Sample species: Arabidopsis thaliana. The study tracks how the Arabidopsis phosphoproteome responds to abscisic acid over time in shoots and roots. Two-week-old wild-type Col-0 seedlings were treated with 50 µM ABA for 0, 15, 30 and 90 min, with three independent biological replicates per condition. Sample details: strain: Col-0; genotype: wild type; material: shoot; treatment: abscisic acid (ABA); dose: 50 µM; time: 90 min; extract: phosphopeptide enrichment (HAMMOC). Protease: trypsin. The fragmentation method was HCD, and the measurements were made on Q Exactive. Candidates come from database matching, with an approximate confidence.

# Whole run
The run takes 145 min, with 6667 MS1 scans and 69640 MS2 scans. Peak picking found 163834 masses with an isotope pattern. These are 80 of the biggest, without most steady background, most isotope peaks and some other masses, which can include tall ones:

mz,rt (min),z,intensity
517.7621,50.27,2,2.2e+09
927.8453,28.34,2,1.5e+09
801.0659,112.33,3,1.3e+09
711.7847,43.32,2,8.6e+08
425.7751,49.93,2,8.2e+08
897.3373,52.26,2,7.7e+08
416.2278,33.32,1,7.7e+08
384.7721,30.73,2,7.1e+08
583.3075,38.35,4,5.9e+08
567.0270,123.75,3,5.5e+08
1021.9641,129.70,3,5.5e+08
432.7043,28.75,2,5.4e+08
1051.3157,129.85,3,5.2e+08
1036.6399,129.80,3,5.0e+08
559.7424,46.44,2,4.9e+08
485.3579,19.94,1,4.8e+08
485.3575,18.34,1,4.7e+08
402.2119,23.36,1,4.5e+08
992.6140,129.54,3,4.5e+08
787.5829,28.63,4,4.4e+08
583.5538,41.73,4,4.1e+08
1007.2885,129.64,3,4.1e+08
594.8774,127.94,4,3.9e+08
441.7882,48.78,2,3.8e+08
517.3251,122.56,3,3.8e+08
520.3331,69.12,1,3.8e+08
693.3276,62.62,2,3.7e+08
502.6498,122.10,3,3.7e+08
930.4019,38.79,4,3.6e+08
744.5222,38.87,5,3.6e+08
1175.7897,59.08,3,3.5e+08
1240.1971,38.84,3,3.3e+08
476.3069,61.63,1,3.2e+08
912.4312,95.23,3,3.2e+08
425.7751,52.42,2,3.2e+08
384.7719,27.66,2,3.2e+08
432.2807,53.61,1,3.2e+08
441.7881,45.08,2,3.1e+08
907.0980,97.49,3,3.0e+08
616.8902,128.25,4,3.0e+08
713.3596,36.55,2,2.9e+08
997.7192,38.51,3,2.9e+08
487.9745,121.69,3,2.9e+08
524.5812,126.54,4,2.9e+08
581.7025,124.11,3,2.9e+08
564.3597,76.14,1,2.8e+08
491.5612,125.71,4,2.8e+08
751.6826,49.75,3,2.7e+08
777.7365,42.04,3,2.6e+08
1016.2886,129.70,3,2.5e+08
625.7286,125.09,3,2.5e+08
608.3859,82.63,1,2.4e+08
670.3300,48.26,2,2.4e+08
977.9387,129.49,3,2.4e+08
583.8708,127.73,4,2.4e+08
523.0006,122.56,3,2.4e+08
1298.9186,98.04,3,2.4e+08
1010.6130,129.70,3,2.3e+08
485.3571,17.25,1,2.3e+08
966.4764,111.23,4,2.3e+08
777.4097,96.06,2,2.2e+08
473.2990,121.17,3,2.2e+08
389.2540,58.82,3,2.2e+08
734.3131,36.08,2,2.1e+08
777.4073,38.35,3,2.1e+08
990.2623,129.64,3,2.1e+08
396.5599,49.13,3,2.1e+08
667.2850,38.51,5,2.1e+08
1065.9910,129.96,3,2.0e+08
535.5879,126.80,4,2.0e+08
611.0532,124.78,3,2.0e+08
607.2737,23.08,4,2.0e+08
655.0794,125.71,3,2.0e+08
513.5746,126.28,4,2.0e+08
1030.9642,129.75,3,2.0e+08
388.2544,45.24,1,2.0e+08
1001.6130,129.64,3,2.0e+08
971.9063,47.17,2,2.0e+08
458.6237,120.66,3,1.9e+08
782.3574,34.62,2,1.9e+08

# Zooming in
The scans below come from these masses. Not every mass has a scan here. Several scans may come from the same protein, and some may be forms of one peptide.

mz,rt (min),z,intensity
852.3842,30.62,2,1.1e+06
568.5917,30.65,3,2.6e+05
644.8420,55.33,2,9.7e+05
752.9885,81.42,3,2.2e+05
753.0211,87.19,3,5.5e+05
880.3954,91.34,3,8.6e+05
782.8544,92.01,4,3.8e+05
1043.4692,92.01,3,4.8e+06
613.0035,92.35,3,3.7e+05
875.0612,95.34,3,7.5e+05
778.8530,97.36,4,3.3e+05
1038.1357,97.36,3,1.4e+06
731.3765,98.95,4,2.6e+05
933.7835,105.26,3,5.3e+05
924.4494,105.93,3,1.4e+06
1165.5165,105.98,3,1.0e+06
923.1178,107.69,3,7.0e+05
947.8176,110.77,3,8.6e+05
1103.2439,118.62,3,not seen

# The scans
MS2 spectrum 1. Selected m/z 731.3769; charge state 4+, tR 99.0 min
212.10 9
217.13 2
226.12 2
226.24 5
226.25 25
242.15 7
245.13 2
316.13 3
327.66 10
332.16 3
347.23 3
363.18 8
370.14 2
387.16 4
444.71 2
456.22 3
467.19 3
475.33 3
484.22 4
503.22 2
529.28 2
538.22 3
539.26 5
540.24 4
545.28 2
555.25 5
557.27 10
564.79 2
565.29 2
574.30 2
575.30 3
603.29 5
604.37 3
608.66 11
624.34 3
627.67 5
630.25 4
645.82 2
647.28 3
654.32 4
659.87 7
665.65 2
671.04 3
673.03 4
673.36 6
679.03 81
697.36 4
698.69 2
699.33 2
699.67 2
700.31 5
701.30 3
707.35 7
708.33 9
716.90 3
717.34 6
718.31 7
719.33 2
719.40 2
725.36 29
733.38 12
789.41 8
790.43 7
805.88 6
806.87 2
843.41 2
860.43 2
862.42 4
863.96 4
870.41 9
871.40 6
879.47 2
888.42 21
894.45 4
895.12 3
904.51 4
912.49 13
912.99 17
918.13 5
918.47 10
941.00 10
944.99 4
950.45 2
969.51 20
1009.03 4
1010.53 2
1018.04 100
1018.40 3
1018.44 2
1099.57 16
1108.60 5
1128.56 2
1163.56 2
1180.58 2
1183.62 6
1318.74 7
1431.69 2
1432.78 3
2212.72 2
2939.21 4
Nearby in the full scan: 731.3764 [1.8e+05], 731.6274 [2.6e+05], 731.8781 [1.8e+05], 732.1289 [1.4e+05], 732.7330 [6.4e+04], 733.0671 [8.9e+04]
Labelled peaks: 347.23 is y3; 475.33 is y4; 604.37 is y5; 719.40 is y6; 904.51 is y8; 1108.60 is y10; 1318.74 is y12; 659.87 is y12++; 1432.78 is y13; 716.90 is y13++; 790.43 is y14++; 863.96 is y15++; 912.49 is y16++; 608.66 is y16+++; 941.00 is y17++; 627.67 is y17+++; 969.51 is y18++; 1018.04 is y19++; 679.03 is y19+++; 1099.57 is y20++; 733.38 is y20+++; 1183.62 is y22++; 789.41 is y22+++; 894.45 is y26+++; 918.13 is y27+++; 242.15 is b3; 557.27 is b7; 654.32 is b8; 725.36 is b9; 888.42 is b10; 1009.03 is y19-H2O++; 539.26 is b7-H2O; 540.24 is b7-NH3; 707.35 is b9-H2O; 708.33 is b9-NH3; 870.41 is b10-H2O; 871.40 is b10-NH3; 529.28 is a7; 697.36 is a9; 860.43 is a10; 212.10 is int NP; 217.13 is int PF-CO; 245.13 is int PF; 316.13 is int GSGN; 332.16 is int PAY; 456.22 is int PGGPF; 603.29 is int PFFNP; 912.99 is y16++ iso1; 918.47 is y27+++ iso1
Sequence: GLAGSGNPAYPGGPFFNPLGFGKDEKSLK (confidence 0.99)

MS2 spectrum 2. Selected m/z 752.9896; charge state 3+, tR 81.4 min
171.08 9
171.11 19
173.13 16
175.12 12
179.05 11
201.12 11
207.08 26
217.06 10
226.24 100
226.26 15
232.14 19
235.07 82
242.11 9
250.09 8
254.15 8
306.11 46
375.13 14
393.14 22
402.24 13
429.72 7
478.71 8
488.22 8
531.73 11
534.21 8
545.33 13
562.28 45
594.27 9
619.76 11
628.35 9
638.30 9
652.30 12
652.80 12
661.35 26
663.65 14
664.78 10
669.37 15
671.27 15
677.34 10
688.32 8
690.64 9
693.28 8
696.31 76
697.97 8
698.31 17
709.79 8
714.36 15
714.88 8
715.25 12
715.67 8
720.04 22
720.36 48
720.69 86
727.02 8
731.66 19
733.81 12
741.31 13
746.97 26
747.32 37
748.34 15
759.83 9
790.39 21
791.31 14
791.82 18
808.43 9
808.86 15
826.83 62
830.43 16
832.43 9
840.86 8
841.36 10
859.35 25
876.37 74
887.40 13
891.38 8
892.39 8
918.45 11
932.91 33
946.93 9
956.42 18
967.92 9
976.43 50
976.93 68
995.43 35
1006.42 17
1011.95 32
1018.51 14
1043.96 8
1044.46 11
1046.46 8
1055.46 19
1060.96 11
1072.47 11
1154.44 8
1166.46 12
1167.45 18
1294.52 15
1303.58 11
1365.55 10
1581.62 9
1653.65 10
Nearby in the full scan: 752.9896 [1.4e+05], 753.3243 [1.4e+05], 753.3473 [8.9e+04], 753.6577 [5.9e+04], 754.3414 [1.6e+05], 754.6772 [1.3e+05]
Labelled peaks: 179.05 is y1; 250.09 is y2; 534.21 is y4; 671.27 is y5; 859.35 is y7; 1006.42 is y8; 1166.46 is y9; 1294.52 is y10; 1365.55 is y11; 733.81 is y12++; 1581.62 is y13; 791.31 is y13++; 826.83 is y14++; 876.37 is y15++; 932.91 is y16++; 976.43 is y17++; 1011.95 is y18++; 1055.46 is y19++; 235.07 is b2; 306.11 is b3; 393.14 is b4; 1046.46 is y19-H2O++; 171.08 is b2-CH4SO; 217.06 is b2-H2O; 242.11 is b3-CH4SO; 375.13 is b4-H2O; 488.22 is b5-H2O; 995.43 is b18-H2O++; 207.08 is a2; 731.66 is precursor-CH4SO+++; 791.82 is y13++ iso1; 976.93 is y17++ iso1
Sequence: M(ox)SASIVADTAQC(cam)FSTHHFAC(cam) (confidence 0.99)

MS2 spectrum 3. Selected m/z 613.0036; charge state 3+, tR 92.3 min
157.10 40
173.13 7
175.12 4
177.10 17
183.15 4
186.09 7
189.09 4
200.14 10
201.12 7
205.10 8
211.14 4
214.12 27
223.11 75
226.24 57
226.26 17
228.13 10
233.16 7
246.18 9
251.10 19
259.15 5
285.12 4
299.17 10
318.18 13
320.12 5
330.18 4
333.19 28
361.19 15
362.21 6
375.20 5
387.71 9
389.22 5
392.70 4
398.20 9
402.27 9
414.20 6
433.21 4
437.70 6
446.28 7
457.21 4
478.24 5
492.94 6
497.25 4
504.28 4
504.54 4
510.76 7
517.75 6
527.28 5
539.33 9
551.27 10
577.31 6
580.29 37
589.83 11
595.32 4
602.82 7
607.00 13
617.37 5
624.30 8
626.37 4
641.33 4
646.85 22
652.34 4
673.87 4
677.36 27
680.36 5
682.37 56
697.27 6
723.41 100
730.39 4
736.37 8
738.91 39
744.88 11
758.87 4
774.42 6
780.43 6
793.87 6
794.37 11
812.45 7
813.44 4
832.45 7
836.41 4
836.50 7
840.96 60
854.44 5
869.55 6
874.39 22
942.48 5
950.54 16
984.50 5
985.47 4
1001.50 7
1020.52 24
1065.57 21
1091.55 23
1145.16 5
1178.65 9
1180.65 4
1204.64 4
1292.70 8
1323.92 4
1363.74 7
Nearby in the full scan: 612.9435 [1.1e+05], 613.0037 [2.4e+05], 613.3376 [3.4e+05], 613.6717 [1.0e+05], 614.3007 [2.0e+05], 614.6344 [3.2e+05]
Labelled peaks: 246.18 is y2; 173.13 is y3++; 402.27 is y4; 539.33 is y5; 626.37 is y6; 723.41 is y7; 362.21 is y7++; 836.50 is y8; 950.54 is y9; 1065.57 is y10; 1178.65 is y11; 589.83 is y11++; 1292.70 is y12; 646.85 is y12++; 1363.74 is y13; 682.37 is y13++; 738.91 is y14++; 812.45 is y15++; 840.96 is y16++; 157.10 is b2; 214.12 is b3; 361.19 is b4; 1001.50 is b10; 730.39 is y14-NH3++; 832.45 is y16-NH3++; 333.19 is a4; 607.00 is precursor-H2O+++; 177.10 is int GF-CO; 183.15 is int IP-CO; 186.09 is int AN; 200.14 is int NL-CO; 205.10 is int GF; 211.14 is int IP; 228.13 is int NL; 299.17 is int IAN; 318.18 is int GFI; 389.22 is int GFIA; 414.20 is int ANLD; 457.21 is int NLDN; 478.24 is int PSHGV; 577.31 is int PSHGVV
Sequence: GVGFIANLDNIPSHGVVK (confidence 0.99)

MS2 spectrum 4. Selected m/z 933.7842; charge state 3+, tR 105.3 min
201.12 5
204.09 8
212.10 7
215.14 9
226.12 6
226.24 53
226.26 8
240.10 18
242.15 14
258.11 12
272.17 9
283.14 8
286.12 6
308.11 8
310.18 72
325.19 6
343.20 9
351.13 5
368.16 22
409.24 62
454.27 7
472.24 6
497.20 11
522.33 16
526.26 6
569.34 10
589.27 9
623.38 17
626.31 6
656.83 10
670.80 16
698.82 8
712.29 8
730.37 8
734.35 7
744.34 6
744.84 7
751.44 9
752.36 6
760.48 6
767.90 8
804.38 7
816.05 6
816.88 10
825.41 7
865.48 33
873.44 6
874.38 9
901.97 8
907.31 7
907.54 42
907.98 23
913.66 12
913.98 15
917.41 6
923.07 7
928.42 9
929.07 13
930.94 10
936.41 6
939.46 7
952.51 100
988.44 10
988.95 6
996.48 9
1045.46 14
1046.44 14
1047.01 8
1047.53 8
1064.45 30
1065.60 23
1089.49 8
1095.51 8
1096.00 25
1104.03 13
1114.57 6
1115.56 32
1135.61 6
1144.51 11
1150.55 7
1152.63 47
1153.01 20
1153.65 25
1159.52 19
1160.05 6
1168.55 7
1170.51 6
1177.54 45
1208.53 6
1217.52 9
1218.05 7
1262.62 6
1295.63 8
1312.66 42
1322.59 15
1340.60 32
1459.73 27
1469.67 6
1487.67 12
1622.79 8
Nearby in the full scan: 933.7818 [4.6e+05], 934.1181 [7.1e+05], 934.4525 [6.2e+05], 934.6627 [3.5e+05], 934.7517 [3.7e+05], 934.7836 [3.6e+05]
Labelled peaks: 310.18 is y2; 409.24 is y3; 522.33 is y4; 623.38 is y5; 751.44 is y6; 865.48 is y7; 952.51 is y8; 1065.60 is y9; 1152.63 is y10; 1312.66 is y11; 656.83 is y11++; 1459.73 is y12; 730.37 is y12++; 1622.79 is y13; 242.15 is b3; 343.20 is b4; 472.24 is b5; 1064.45 is b10; 1177.54 is b11; 1340.60 is b12; 1487.67 is b13; 1295.63 is y11-NH3; 325.19 is b4-H2O; 917.41 is b9-H2O; 1046.44 is b10-H2O; 1159.52 is b11-H2O; 1322.59 is b12-H2O; 1469.67 is b13-H2O; 201.12 is int SL; 215.14 is int TI; 308.11 is int FC(cam)
Sequence: AVATESW(diox)GTELYFC(cam)SLSNQTIVYK (confidence 0.85)

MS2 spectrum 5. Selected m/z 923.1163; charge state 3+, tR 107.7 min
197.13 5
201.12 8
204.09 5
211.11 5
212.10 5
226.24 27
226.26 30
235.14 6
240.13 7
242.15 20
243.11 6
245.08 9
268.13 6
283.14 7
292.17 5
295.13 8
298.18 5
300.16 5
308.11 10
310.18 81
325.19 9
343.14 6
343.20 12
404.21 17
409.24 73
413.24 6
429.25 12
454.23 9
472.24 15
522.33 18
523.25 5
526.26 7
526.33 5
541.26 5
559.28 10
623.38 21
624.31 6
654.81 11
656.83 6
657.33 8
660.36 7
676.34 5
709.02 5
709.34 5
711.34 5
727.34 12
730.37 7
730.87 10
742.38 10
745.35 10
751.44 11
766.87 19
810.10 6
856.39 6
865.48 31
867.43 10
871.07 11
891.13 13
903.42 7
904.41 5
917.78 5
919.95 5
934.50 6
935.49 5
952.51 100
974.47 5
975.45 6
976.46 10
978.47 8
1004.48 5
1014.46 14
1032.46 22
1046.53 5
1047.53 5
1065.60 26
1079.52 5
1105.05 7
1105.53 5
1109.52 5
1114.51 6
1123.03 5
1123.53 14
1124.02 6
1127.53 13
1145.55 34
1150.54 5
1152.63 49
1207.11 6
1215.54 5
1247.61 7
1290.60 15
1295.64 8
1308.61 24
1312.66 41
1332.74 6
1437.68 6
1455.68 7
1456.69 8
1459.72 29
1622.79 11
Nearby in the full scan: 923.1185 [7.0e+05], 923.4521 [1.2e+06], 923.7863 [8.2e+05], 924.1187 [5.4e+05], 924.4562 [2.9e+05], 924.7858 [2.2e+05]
Relative to scan 4, the neutral mass is about 32.00 Da lighter. Shared peaks include scan 4's y8, y9, y10, y11, y11++, y12, y12++ and y13. Moved by the same mass: scan 4's b10 to 1032.46, b11 to 1145.55, b12 to 1308.61, b13 to 1455.68.
Labelled peaks: 310.18 is y2; 409.24 is y3; 522.33 is y4; 623.38 is y5; 751.44 is y6; 865.48 is y7; 952.51 is y8; 1065.60 is y9; 1152.63 is y10; 1312.66 is y11; 656.83 is y11++; 1459.72 is y12; 730.37 is y12++; 1622.79 is y13; 1105.05 is y18++; 242.15 is b3; 343.20 is b4; 472.24 is b5; 559.28 is b6; 745.35 is b7; 903.42 is b9; 1032.46 is b10; 1145.55 is b11; 1308.61 is b12; 1455.68 is b13; 292.17 is y2-H2O; 934.50 is y8-H2O; 935.49 is y8-NH3; 1295.64 is y11-NH3; 325.19 is b4-H2O; 454.23 is b5-H2O; 541.26 is b6-H2O; 727.34 is b7-H2O; 1014.46 is b10-H2O; 1127.53 is b11-H2O; 1290.60 is b12-H2O; 1437.68 is b13-H2O; 1004.48 is a10; 201.12 is int SL; 243.11 is int NQ; 308.11 is int FC(cam); 657.33 is y11++ iso1; 730.87 is y12++ iso1; 1456.69 is b13 iso1
Sequence: AVATESWGTELYFC(cam)SLSNQTIVYK (confidence 0.99)

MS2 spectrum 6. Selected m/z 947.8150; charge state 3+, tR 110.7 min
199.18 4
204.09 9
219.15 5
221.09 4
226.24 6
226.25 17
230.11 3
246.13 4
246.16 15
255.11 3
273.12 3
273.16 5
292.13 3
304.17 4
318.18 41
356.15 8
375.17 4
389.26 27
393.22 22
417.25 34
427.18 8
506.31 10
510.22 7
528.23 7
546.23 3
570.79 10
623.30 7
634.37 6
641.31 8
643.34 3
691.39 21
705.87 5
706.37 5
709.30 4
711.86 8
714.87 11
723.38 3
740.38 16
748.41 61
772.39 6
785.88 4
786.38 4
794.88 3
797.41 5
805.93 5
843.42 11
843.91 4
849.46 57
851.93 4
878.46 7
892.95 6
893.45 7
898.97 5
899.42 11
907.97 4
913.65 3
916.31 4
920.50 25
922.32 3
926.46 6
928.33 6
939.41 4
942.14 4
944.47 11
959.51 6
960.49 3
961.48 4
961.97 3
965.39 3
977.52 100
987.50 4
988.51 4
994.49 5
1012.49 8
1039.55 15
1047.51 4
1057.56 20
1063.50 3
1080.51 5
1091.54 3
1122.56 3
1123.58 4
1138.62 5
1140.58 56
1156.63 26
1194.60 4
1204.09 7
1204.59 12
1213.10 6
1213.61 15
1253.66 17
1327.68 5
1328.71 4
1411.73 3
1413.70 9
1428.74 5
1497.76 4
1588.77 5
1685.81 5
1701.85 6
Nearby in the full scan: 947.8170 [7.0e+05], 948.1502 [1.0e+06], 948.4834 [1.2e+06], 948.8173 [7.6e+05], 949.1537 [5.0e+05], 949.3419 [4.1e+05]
Labelled peaks: 246.16 is y2; 393.22 is y3; 506.31 is y4; 634.37 is y5; 691.39 is y6; 748.41 is y7; 849.46 is y8; 920.50 is y9; 977.52 is y10; 1140.58 is y11; 570.79 is y11++; 1253.66 is y12; 1413.70 is y13; 1685.81 is y16; 1213.10 is y23++; 318.18 is b3; 417.25 is b4; 643.34 is b6; 772.39 is b7; 843.42 is b8; 944.47 is b9; 1057.56 is b10; 1156.63 is b11; 1327.68 is b13; 1428.74 is b14; 1588.77 is b15; 1701.85 is b16; 959.51 is y10-H2O; 960.49 is y10-NH3; 1122.56 is y11-H2O; 1091.54 is y21-NH3++; 1204.09 is y23-H2O++; 1204.59 is y23-NH3++; 926.46 is b9-H2O; 1039.55 is b10-H2O; 1138.62 is b11-H2O; 389.26 is a4; 942.14 is precursor-NH3+++; 221.09 is int YG; 230.11 is int GAT; 255.11 is int GNT-H2O; 273.12 is int GNT; 292.13 is int YGA; 304.17 is int GFV; 356.15 is int PEE; 375.17 is int TC(cam)L; 427.18 is int PEEA; 528.23 is int PEEAT; 641.31 is int PEEATI; 1123.58 is y11-H2O iso1; 1213.61 is y23++ iso1
Sequence: IGFVPEEATIVGNTC(cam)LYGATGGQIFAR (confidence 0.99)

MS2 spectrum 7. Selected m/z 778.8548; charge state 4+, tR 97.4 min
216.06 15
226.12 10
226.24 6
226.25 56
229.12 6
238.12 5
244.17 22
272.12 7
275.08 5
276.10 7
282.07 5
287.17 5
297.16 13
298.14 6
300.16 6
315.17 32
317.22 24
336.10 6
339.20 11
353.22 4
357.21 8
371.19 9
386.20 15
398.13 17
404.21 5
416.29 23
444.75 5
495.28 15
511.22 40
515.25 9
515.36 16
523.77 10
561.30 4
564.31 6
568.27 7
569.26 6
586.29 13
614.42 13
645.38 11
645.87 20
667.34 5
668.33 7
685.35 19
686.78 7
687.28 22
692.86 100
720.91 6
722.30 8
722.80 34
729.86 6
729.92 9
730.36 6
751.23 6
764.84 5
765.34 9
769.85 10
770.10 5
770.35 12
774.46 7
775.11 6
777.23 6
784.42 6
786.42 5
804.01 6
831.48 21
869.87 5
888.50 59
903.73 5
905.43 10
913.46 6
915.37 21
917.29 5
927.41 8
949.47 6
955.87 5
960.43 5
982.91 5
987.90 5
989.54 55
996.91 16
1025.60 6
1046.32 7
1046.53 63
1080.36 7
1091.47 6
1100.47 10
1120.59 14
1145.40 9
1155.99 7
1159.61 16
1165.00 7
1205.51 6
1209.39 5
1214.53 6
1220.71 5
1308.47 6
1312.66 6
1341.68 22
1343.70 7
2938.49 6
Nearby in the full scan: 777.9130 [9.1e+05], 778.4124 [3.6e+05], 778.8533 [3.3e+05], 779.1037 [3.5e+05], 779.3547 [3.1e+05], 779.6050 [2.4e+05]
Labelled peaks: 317.22 is y3; 416.29 is y4; 515.36 is y5; 614.42 is y6; 774.46 is y7; 831.48 is y8; 888.50 is y9; 444.75 is y9++; 989.54 is y10; 495.28 is y10++; 1120.59 is y11; 1100.47 is y20++; 1165.00 is y21++; 1214.53 is y22++; 315.17 is b3; 386.20 is b4; 515.25 is b5; 586.29 is b6; 685.35 is b7; 784.42 is b8; 913.46 is b9; 915.37 is b17++; 996.91 is b18++; 1091.47 is y20-H2O++; 1155.99 is y21-H2O++; 1205.51 is y22-H2O++; 297.16 is b3-H2O; 298.14 is b3-NH3; 568.27 is b6-H2O; 569.26 is b6-NH3; 667.34 is b7-H2O; 668.33 is b7-NH3; 987.90 is b18-H2O++; 287.17 is a3; 272.12 is int AEA; 275.08 is int GGC(cam); 300.16 is int EAV; 371.19 is int AEAV
Sequence: NSLAEAVVEGTGDHC(cam)C(cam)EYMTGGC(cam)VVVLGK (confidence 0.99)

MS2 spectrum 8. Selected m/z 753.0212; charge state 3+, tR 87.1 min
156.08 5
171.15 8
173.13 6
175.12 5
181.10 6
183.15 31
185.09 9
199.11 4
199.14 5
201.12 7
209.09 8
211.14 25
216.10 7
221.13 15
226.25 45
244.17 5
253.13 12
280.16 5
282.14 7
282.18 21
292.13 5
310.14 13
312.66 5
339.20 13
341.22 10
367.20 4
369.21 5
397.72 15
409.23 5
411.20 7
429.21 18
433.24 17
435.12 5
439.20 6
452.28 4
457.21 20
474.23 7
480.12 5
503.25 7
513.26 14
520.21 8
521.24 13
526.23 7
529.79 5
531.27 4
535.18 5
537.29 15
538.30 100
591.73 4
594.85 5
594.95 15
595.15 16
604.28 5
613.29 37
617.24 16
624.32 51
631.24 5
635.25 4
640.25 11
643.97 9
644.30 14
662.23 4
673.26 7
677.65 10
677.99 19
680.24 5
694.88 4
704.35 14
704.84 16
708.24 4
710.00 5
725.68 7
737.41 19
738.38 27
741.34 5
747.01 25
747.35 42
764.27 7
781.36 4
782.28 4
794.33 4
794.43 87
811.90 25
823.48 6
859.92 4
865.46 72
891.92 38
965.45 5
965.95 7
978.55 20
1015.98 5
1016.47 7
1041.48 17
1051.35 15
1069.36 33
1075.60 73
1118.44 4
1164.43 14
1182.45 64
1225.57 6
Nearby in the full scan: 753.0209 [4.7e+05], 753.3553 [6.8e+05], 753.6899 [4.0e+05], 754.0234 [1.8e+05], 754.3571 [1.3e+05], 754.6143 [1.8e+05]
Labelled peaks: 156.08 is y1; 253.13 is y2; 409.23 is y3; 537.29 is y4; 624.32 is y5; 312.66 is y5++; 737.41 is y6; 369.21 is y6++; 794.43 is y7; 397.72 is y7++; 865.46 is y8; 433.24 is y8++; 978.55 is y9; 1075.60 is y10; 538.30 is y10++; 594.85 is y11++; 738.38 is y14++; 811.90 is y15++; 891.92 is y16++; 965.45 is y17++; 643.97 is y17+++; 1015.98 is y18++; 677.65 is y18+++; 710.00 is y19+++; 635.25 is b5; 782.28 is b6; 1069.36 is b9; 1182.45 is b10; 529.79 is y10-NH3++; 859.92 is y16-CH4SO++; 209.09 is b2-H2O; 310.14 is b3-H2O; 457.21 is b4-H2O; 617.24 is b5-H2O; 764.27 is b6-H2O; 1051.35 is b9-H2O; 1164.43 is b10-H2O; 199.11 is a2; 747.01 is precursor-H2O+++; 747.35 is precursor-NH3+++; 173.13 is int LS-CO; 183.15 is int IP-CO; 201.12 is int LS; 211.14 is int IP; 216.10 is int SQ; 282.18 is int PLA; 339.20 is int PLAG; 435.12 is int M(ox)GDD; 452.28 is int PLAGL; 480.12 is int C(cam)M(ox)GD; 644.30 is y17+++ iso1; 677.99 is y18+++ iso1; 965.95 is y17++ iso1; 1016.47 is y18++ iso1
Sequence: EPTFC(cam)M(ox)GDDIPLAGLSQRPH (confidence 0.99)

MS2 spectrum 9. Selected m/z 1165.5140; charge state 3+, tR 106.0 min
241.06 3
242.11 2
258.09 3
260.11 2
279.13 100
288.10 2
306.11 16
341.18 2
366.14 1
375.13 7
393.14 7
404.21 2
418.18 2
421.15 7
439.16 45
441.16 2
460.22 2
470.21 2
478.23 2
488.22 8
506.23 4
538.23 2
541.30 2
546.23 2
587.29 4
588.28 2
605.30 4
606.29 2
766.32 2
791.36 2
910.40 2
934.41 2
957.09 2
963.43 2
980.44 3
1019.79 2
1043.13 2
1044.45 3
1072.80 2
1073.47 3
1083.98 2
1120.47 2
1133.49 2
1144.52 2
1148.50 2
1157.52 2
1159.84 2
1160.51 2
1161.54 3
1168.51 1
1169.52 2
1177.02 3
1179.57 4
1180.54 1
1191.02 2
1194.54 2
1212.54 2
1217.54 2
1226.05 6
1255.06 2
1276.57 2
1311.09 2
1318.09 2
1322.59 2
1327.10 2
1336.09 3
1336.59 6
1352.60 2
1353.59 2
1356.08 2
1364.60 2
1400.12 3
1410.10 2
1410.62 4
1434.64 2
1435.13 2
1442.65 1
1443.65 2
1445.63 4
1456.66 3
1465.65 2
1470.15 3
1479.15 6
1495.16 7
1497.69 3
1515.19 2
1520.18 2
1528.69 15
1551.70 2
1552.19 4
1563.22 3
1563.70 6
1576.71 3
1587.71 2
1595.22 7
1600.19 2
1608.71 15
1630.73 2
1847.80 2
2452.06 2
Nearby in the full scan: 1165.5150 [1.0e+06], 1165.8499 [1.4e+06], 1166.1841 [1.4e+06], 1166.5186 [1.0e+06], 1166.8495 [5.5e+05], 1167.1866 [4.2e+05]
Against scan 2, the neutral mass is about 1237.57 Da heavier. The peaks in common include scan 2's b3 and b4. Shifted by that mass, divided by the ion's charge: that scan's y12++ to 1352.60 (y24++ here), y13++ to 1410.10 (y25++ here), y14++ to 1445.63 (y26++ here), y15++ to 1495.16 (y27++ here), y16++ to 1551.70 (y28++ here).
Labelled peaks: 279.13 is y2; 439.16 is y3; 538.23 is y4; 1044.45 is y10; 1352.60 is y24++; 1410.10 is y25++; 1445.63 is y26++; 1495.16 is y27++; 1551.70 is y28++; 1595.22 is y29++; 1630.73 is y30++; 306.11 is b3; 393.14 is b4; 506.23 is b5; 605.30 is b6; 791.36 is b8; 1226.05 is b22++; 1336.09 is b24++; 1364.60 is b25++; 1400.12 is b26++; 1443.65 is b27++; 1479.15 is b28++; 1528.69 is b29++; 1608.71 is b30++; 421.15 is y3-H2O; 242.11 is b3-CH4SO; 288.10 is b3-H2O; 375.13 is b4-H2O; 488.22 is b5-H2O; 541.30 is b6-CH4SO; 587.29 is b6-H2O; 1217.54 is b22-NH3++; 1327.10 is b24-H2O++; 1356.08 is b25-NH3++; 1434.64 is b27-H2O++; 1435.13 is b27-NH3++; 1470.15 is b28-H2O++; 1520.18 is b29-NH3++; 1600.19 is b30-NH3++; 478.23 is a5; 1159.84 is precursor-NH3+++; 258.09 is int C(cam)P; 260.11 is int VC(cam); 418.18 is int SAVC(cam); 1336.59 is b24++ iso1; 1552.19 is y28++ iso1
Sequence: M(ox)SASIVADTAQC(cam)FSTHHFAC(cam)LVGYGASAVC(cam)PY (confidence 0.98)

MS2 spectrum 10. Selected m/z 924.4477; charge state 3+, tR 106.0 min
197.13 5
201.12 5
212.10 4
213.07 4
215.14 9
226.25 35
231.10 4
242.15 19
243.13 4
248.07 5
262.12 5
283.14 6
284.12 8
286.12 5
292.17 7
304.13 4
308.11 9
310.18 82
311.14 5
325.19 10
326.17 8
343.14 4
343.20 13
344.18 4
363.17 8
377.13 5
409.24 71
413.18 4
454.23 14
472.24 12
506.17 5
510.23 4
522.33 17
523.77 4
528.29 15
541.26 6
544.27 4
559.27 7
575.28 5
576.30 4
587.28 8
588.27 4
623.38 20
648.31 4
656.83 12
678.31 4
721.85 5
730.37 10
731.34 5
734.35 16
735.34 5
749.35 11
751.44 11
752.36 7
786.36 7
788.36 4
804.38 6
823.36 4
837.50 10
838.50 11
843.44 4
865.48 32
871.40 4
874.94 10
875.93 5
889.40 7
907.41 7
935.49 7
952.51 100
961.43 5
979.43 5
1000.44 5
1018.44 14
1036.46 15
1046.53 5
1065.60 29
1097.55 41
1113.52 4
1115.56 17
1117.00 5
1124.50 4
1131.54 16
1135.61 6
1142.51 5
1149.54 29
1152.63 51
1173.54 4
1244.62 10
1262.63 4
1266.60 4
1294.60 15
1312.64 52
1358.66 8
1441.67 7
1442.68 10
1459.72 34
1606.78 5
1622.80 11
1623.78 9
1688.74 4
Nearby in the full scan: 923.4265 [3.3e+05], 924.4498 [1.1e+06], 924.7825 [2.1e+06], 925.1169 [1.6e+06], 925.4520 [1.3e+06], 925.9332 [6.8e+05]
Relative to scan 5, the neutral mass is about 3.99 Da heavier. Recurring here: that scan's y7, y8, y9, y10, y11++, y12, y12++ and y13. Moved by the same mass: that scan's b7 to 749.35, b9 to 907.41, b10 to 1036.46, b11 to 1149.54.
Labelled peaks: 310.18 is y2; 409.24 is y3; 522.33 is y4; 623.38 is y5; 751.44 is y6; 865.48 is y7; 952.51 is y8; 1065.60 is y9; 1152.63 is y10; 656.83 is y11++; 1459.72 is y12; 730.37 is y12++; 1622.80 is y13; 242.15 is b3; 343.20 is b4; 472.24 is b5; 559.27 is b6; 749.35 is b7; 907.41 is b9; 1036.46 is b10; 1149.54 is b11; 292.17 is y2-H2O; 935.49 is y8-NH3; 1135.61 is y10-NH3; 721.85 is y12-NH3++; 325.19 is b4-H2O; 454.23 is b5-H2O; 541.26 is b6-H2O; 731.34 is b7-H2O; 788.36 is b8-H2O; 889.40 is b9-H2O; 1018.44 is b10-H2O; 1131.54 is b11-H2O; 1294.60 is b12-H2O; 1441.67 is b13-H2O; 1688.74 is b15-H2O; 197.13 is int TI-H2O; 201.12 is int SL; 215.14 is int TI; 231.10 is int TE; 243.13 is int EL; 248.07 is int C(cam)S; 283.14 is int YF-CO; 308.11 is int FC(cam); 311.14 is int YF; 326.17 is int TEL-H2O; 344.18 is int TEL; 1442.68 is b13-H2O iso1
Sequence: AVATESW(kyn)GTELYFC(cam)SLSNQTIVYK (confidence 0.90)

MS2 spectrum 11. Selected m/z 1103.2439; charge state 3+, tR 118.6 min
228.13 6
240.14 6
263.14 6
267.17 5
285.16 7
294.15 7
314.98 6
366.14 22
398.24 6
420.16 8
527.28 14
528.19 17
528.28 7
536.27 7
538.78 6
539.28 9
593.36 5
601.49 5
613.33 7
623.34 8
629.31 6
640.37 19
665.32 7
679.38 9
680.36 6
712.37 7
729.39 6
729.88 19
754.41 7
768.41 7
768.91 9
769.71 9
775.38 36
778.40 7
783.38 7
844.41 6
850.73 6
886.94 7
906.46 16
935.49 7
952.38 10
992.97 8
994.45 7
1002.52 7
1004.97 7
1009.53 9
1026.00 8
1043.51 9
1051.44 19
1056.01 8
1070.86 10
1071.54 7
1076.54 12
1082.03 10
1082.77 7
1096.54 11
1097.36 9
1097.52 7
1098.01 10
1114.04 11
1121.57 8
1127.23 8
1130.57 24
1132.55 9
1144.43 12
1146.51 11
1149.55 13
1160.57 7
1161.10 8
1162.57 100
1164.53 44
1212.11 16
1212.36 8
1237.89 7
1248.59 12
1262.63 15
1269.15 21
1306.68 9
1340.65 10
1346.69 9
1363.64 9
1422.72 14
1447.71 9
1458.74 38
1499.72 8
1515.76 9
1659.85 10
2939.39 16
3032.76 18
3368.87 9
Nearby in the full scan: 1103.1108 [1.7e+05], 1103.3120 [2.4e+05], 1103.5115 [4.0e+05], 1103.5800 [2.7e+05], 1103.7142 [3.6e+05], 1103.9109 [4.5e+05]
Labelled peaks: 294.15 is y2; 536.27 is y4; 665.32 is y5; 778.40 is y6; 906.46 is y8; 1149.55 is y10; 1262.63 is y11; 1458.74 is y13; 729.88 is y13++; 1659.85 is y15; 886.94 is y16++; 285.16 is b3; 398.24 is b4; 527.28 is b5; 640.37 is b6; 1422.72 is b14; 623.34 is b6-NH3; 679.38 is b7-H2O; 680.36 is b7-NH3
Sequence: GNILELGPENASQVILSNPVLNEGALEELM(ox)K (confidence 0.99)

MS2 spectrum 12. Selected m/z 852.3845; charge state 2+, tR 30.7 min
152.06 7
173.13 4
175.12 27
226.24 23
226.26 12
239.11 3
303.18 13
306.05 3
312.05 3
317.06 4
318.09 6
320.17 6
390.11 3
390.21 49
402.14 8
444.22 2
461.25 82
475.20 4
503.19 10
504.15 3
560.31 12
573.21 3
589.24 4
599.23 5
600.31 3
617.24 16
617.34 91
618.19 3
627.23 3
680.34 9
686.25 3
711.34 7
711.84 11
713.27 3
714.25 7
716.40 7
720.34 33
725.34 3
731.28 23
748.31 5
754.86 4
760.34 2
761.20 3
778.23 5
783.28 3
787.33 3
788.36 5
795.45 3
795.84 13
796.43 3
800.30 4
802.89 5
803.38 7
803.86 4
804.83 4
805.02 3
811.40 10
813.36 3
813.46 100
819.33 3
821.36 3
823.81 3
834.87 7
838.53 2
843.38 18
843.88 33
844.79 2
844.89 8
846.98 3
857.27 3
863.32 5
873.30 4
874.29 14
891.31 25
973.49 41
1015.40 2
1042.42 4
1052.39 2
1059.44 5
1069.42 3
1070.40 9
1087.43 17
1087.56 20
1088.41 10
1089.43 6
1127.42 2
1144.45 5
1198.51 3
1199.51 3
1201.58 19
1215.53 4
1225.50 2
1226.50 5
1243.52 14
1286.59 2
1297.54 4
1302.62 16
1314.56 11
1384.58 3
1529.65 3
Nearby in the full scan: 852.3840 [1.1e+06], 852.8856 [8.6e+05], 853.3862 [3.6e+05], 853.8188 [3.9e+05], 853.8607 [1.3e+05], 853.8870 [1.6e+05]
Labelled peaks: 175.12 is y1; 303.18 is y2; 390.21 is y3; 461.25 is y4; 560.31 is y5; 617.34 is y6; 716.40 is y7; 813.46 is y8; 973.49 is y9; 1201.58 is y11; 1302.62 is y12; 720.34 is y13++; 795.84 is y14++; 402.14 is b3; 503.19 is b4; 617.24 is b5; 731.28 is b6; 891.31 is b7; 1087.43 is b9; 1144.45 is b10; 1243.52 is b11; 1314.56 is b12; 1529.65 is b14; 444.22 is y4-NH3; 600.31 is y6-NH3; 795.45 is y8-H2O; 796.43 is y8-NH3; 711.34 is y13-H2O++; 711.84 is y13-NH3++; 787.33 is y14-NH3++; 599.23 is b5-H2O; 713.27 is b6-H2O; 714.25 is b6-NH3; 873.30 is b7-H2O; 874.29 is b7-NH3; 1069.42 is b9-H2O; 1070.40 is b9-NH3; 1127.42 is b10-NH3; 1225.50 is b11-H2O; 1226.50 is b11-NH3; 1297.54 is b12-NH3; 475.20 is a4; 589.24 is a5; 863.32 is a7; 843.38 is precursor-H2O++; 843.88 is precursor-NH3++; 239.11 is int HT; 390.11 is int C(triox)HT; 504.15 is int C(triox)HTN
Sequence: IC(triox)HTNNC(cam)PVGVASQR (confidence 0.90)

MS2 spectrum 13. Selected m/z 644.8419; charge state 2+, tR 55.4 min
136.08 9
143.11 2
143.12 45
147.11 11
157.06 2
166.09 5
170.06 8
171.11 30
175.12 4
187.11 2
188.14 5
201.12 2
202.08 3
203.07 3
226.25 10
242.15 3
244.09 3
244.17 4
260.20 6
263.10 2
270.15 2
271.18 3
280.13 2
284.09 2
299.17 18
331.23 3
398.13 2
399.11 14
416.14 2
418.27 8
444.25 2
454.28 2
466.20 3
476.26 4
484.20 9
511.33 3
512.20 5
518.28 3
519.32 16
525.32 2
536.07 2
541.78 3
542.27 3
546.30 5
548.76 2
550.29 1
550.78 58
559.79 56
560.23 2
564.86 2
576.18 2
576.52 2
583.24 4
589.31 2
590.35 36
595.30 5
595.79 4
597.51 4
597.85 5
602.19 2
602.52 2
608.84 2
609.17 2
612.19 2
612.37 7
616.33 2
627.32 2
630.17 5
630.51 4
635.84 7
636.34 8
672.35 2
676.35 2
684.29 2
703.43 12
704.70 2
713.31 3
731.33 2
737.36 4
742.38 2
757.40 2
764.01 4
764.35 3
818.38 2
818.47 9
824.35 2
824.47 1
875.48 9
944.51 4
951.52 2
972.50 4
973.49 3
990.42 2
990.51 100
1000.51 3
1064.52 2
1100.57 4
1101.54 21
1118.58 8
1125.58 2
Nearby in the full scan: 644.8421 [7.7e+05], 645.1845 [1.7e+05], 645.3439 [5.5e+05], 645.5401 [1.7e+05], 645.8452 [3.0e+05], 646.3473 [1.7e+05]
Labelled peaks: 147.11 is y1; 260.20 is y2; 331.23 is y3; 418.27 is y4; 519.32 is y5; 590.35 is y6; 703.43 is y7; 818.47 is y8; 875.48 is y9; 990.51 is y10; 1118.58 is y11; 559.79 is y11++; 616.33 is y12++; 171.11 is b2; 299.17 is b3; 972.50 is y10-H2O; 1100.57 is y11-H2O; 1101.54 is y11-NH3; 550.78 is y11-H2O++; 143.12 is a2; 271.18 is a3; 635.84 is precursor-H2O++; 242.15 is int LQ; 244.09 is int QN(deam); 416.14 is int QN(deam)GD
Sequence: GLQN(deam)GDIATSAIK (confidence 0.99)

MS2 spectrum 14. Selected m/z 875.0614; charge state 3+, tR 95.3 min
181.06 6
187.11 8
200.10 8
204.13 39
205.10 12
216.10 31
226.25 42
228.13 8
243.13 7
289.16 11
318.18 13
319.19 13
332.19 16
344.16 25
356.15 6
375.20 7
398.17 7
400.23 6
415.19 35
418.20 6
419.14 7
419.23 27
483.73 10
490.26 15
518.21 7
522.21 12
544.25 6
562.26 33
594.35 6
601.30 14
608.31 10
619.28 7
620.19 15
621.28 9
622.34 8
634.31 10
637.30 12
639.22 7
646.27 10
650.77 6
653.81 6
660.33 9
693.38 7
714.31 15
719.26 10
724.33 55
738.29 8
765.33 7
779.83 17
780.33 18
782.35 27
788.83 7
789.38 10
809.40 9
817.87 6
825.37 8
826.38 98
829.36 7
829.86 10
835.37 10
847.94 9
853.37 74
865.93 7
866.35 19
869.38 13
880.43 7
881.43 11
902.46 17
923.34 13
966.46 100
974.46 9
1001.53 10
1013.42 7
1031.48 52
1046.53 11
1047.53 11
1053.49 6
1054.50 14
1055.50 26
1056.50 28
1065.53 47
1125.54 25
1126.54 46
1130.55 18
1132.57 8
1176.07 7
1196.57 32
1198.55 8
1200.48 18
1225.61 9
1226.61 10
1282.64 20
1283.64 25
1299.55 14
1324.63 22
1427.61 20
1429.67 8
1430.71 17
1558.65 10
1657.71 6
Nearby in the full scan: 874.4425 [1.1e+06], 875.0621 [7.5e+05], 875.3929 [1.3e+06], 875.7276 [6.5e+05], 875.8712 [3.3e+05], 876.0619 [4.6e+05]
Labelled peaks: 204.13 is y2; 332.19 is y3; 419.23 is y4; 490.26 is y5; 637.30 is y6; 724.33 is y7; 853.37 is y8; 966.46 is y9; 483.73 is y9++; 1065.53 is y10; 1196.57 is y11; 1324.63 is y12; 216.10 is b2; 344.16 is b3; 415.19 is b4; 562.26 is b5; 619.28 is b6; 782.35 is b7; 869.38 is b8; 1200.48 is b11; 1299.55 is b12; 1427.61 is b13; 1558.65 is b14; 1657.71 is b15; 187.11 is y2-NH3; 660.33 is y7-CH4SO; 789.38 is y8-CH4SO; 835.37 is y8-H2O; 902.46 is y9-CH4SO; 1001.53 is y10-CH4SO; 1132.57 is y11-CH4SO; 653.81 is y12-H2O++; 825.37 is y15-H2O++; 398.17 is b4-NH3; 544.25 is b5-H2O; 765.33 is b7-NH3; 200.10 is int QA; 205.10 is int FG; 228.13 is int VQ; 243.13 is int IE; 419.14 is int SSED
Sequence: SQQAFGYSSEDVQMVIESM(ox)ASQGK (confidence 0.99)

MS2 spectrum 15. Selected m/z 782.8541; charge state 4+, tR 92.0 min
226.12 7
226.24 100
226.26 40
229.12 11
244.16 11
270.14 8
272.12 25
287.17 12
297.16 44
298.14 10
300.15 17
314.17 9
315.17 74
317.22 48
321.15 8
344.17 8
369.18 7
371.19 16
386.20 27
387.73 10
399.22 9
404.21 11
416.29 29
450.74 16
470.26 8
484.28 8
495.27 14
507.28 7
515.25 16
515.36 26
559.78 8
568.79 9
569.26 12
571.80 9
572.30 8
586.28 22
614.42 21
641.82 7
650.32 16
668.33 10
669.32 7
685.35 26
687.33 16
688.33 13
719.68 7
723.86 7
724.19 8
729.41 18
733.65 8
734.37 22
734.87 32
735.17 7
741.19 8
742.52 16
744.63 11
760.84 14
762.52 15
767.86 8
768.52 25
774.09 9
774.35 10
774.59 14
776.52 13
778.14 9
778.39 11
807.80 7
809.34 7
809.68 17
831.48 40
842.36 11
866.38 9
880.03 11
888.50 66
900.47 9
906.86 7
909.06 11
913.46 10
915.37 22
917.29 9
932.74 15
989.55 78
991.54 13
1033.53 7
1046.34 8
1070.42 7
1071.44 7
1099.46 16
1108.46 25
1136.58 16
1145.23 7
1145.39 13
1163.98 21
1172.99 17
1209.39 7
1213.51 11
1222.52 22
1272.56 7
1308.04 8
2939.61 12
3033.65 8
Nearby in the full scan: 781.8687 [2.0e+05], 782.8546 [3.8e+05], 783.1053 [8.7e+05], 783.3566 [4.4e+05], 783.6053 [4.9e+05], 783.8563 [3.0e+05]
Relative to scan 7, this peptide measures about 16.00 Da heavier. Recurring here: scan 7's y3, y4, y5, y6, y8, y9, y10 and y10++. Moved by the same mass, divided by the ion's charge: scan 7's y11 to 1136.58, y20++ to 1108.46, y21++ to 1172.99, y22++ to 1222.52.
Labelled peaks: 317.22 is y3; 416.29 is y4; 515.36 is y5; 614.42 is y6; 387.73 is y7++; 831.48 is y8; 888.50 is y9; 989.55 is y10; 495.27 is y10++; 1136.58 is y11; 568.79 is y11++; 650.32 is y12++; 1108.46 is y20++; 1172.99 is y21++; 1222.52 is y22++; 315.17 is b3; 386.20 is b4; 515.25 is b5; 586.28 is b6; 685.35 is b7; 913.46 is b9; 915.37 is b17++; 1070.42 is b19++; 559.78 is y11-H2O++; 1071.44 is y19-NH3++; 1099.46 is y20-H2O++; 1163.98 is y21-H2O++; 1213.51 is y22-H2O++; 297.16 is b3-H2O; 298.14 is b3-NH3; 369.18 is b4-NH3; 569.26 is b6-NH3; 668.33 is b7-NH3; 906.86 is b17-NH3++; 287.17 is a3; 229.12 is int VE; 272.12 is int AEA; 300.15 is int EAV; 314.17 is int LAE; 371.19 is int AEAV; 399.22 is int EAVV
Sequence: NSLAEAVVEGTGDHC(cam)C(cam)EYM(ox)TGGC(cam)VVVLGK (confidence 0.99)

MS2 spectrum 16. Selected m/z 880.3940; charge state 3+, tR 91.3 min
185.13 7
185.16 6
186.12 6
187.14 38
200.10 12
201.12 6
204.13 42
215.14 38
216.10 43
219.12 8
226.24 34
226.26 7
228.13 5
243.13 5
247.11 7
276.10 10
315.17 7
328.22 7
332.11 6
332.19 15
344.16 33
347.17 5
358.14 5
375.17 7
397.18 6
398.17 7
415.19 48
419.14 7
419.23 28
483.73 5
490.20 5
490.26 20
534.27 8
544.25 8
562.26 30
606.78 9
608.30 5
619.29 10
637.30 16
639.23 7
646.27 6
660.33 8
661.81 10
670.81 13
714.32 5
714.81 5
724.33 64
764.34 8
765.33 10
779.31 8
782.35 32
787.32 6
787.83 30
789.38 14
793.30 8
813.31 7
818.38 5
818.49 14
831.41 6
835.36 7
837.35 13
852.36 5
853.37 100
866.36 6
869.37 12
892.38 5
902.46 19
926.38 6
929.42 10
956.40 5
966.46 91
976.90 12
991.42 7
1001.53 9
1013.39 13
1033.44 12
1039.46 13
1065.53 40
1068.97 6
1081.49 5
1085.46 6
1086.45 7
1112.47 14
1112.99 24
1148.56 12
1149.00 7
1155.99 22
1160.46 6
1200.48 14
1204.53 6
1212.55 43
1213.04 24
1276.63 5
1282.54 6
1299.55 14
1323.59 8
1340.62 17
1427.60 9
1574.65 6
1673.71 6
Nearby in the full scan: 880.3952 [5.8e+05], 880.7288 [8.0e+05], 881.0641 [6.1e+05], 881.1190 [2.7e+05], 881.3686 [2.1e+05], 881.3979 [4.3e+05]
Compared with scan 14, this peptide measures about 16.00 Da heavier. Shared peaks include scan 14's y4, y5, y6, y7, y8, y9, y9++ and y10. Moved by the same mass: scan 14's b14 to 1574.65, b15 to 1673.71, y11 to 1212.55, y12 to 1340.62.
Labelled peaks: 204.13 is y2; 332.19 is y3; 419.23 is y4; 490.26 is y5; 637.30 is y6; 724.33 is y7; 853.37 is y8; 966.46 is y9; 483.73 is y9++; 1065.53 is y10; 1212.55 is y11; 606.78 is y11++; 1340.62 is y12; 670.81 is y12++; 929.42 is y17++; 1039.46 is y19++; 1112.99 is y20++; 216.10 is b2; 344.16 is b3; 415.19 is b4; 562.26 is b5; 619.29 is b6; 782.35 is b7; 869.37 is b8; 1085.46 is b10; 1200.48 is b11; 1299.55 is b12; 1427.60 is b13; 1574.65 is b14; 1673.71 is b15; 186.12 is y2-H2O; 315.17 is y3-NH3; 660.33 is y7-CH4SO; 835.36 is y8-H2O; 902.46 is y9-CH4SO; 1001.53 is y10-CH4SO; 1148.56 is y11-CH4SO; 1276.63 is y12-CH4SO; 1323.59 is y12-NH3; 661.81 is y12-H2O++; 397.18 is b4-H2O; 398.17 is b4-NH3; 544.25 is b5-H2O; 764.34 is b7-H2O; 765.33 is b7-NH3; 852.36 is b8-NH3; 534.27 is a5; 200.10 is int QA; 215.14 is int IE-CO; 219.12 is int M(ox)V-CO; 228.13 is int VQ; 243.13 is int IE; 247.11 is int M(ox)V; 276.10 is int QM(ox); 332.11 is int SED; 347.17 is int QAF; 375.17 is int VQM(ox); 419.14 is int SSED; 490.20 is int DVQM(ox)
Sequence: SQQAFGYSSEDVQM(ox)VIESM(ox)ASQGK (confidence 0.99)

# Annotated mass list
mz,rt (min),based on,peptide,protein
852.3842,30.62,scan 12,IC(triox)HTNNC(cam)PVGVASQR,GLU1 (or a close relative)
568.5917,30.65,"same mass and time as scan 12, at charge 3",IC(triox)HTNNC(cam)PVGVASQR,GLU1 (or a close relative)
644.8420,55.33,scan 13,GLQN(deam)GDIATSAIK,GLU1
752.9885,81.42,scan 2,M(ox)SASIVADTAQC(cam)FSTHHFAC(cam),GLU1
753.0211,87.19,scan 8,EPTFC(cam)M(ox)GDDIPLAGLSQRPH,GLU1
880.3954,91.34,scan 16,SQQAFGYSSEDVQM(ox)VIESM(ox)ASQGK,GLU1
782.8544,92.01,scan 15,NSLAEAVVEGTGDHC(cam)C(cam)EYM(ox)TGGC(cam)VVVLGK,GLU1
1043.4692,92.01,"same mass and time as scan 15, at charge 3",NSLAEAVVEGTGDHC(cam)C(cam)EYM(ox)TGGC(cam)VVVLGK,GLU1
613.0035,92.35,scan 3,GVGFIANLDNIPSHGVVK,GLU1
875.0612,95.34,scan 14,SQQAFGYSSEDVQMVIESM(ox)ASQGK,GLU1
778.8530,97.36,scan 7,NSLAEAVVEGTGDHC(cam)C(cam)EYMTGGC(cam)VVVLGK,GLU1
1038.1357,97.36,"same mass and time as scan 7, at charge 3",NSLAEAVVEGTGDHC(cam)C(cam)EYMTGGC(cam)VVVLGK,GLU1
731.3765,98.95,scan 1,GLAGSGNPAYPGGPFFNPLGFGKDEKSLK,LHCA3
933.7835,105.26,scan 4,AVATESW(diox)GTELYFC(cam)SLSNQTIVYK,GLU1
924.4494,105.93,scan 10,AVATESW(kyn)GTELYFC(cam)SLSNQTIVYK,GLU1
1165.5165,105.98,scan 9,M(ox)SASIVADTAQC(cam)FSTHHFAC(cam)LVGYGASAVC(cam)PY,GLU1
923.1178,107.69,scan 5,AVATESWGTELYFC(cam)SLSNQTIVYK,GLU1
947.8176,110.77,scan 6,IGFVPEEATIVGNTC(cam)LYGATGGQIFAR,GLU1
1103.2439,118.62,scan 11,GNILELGPENASQVILSNPVLNEGALEELM(ox)K,GLU1

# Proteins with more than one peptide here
- Scans 2, 3, 4, 5, 6, 7, 8, 9, 10, 11, 12, 13, 14, 15 and 16: 11 peptides of Ferredoxin-dependent glutamate synthase 1, chloroplastic/mitochondrial (GLU1, Q9ZNZ7). These scans cover residues 107-124, 263-286, 555-598, 635-665, 746-777, 1031-1043, 1242-1256, 1450-1476 and 1487-1515 of its 1622 residues. 1 of the peptides could also come from a close relative.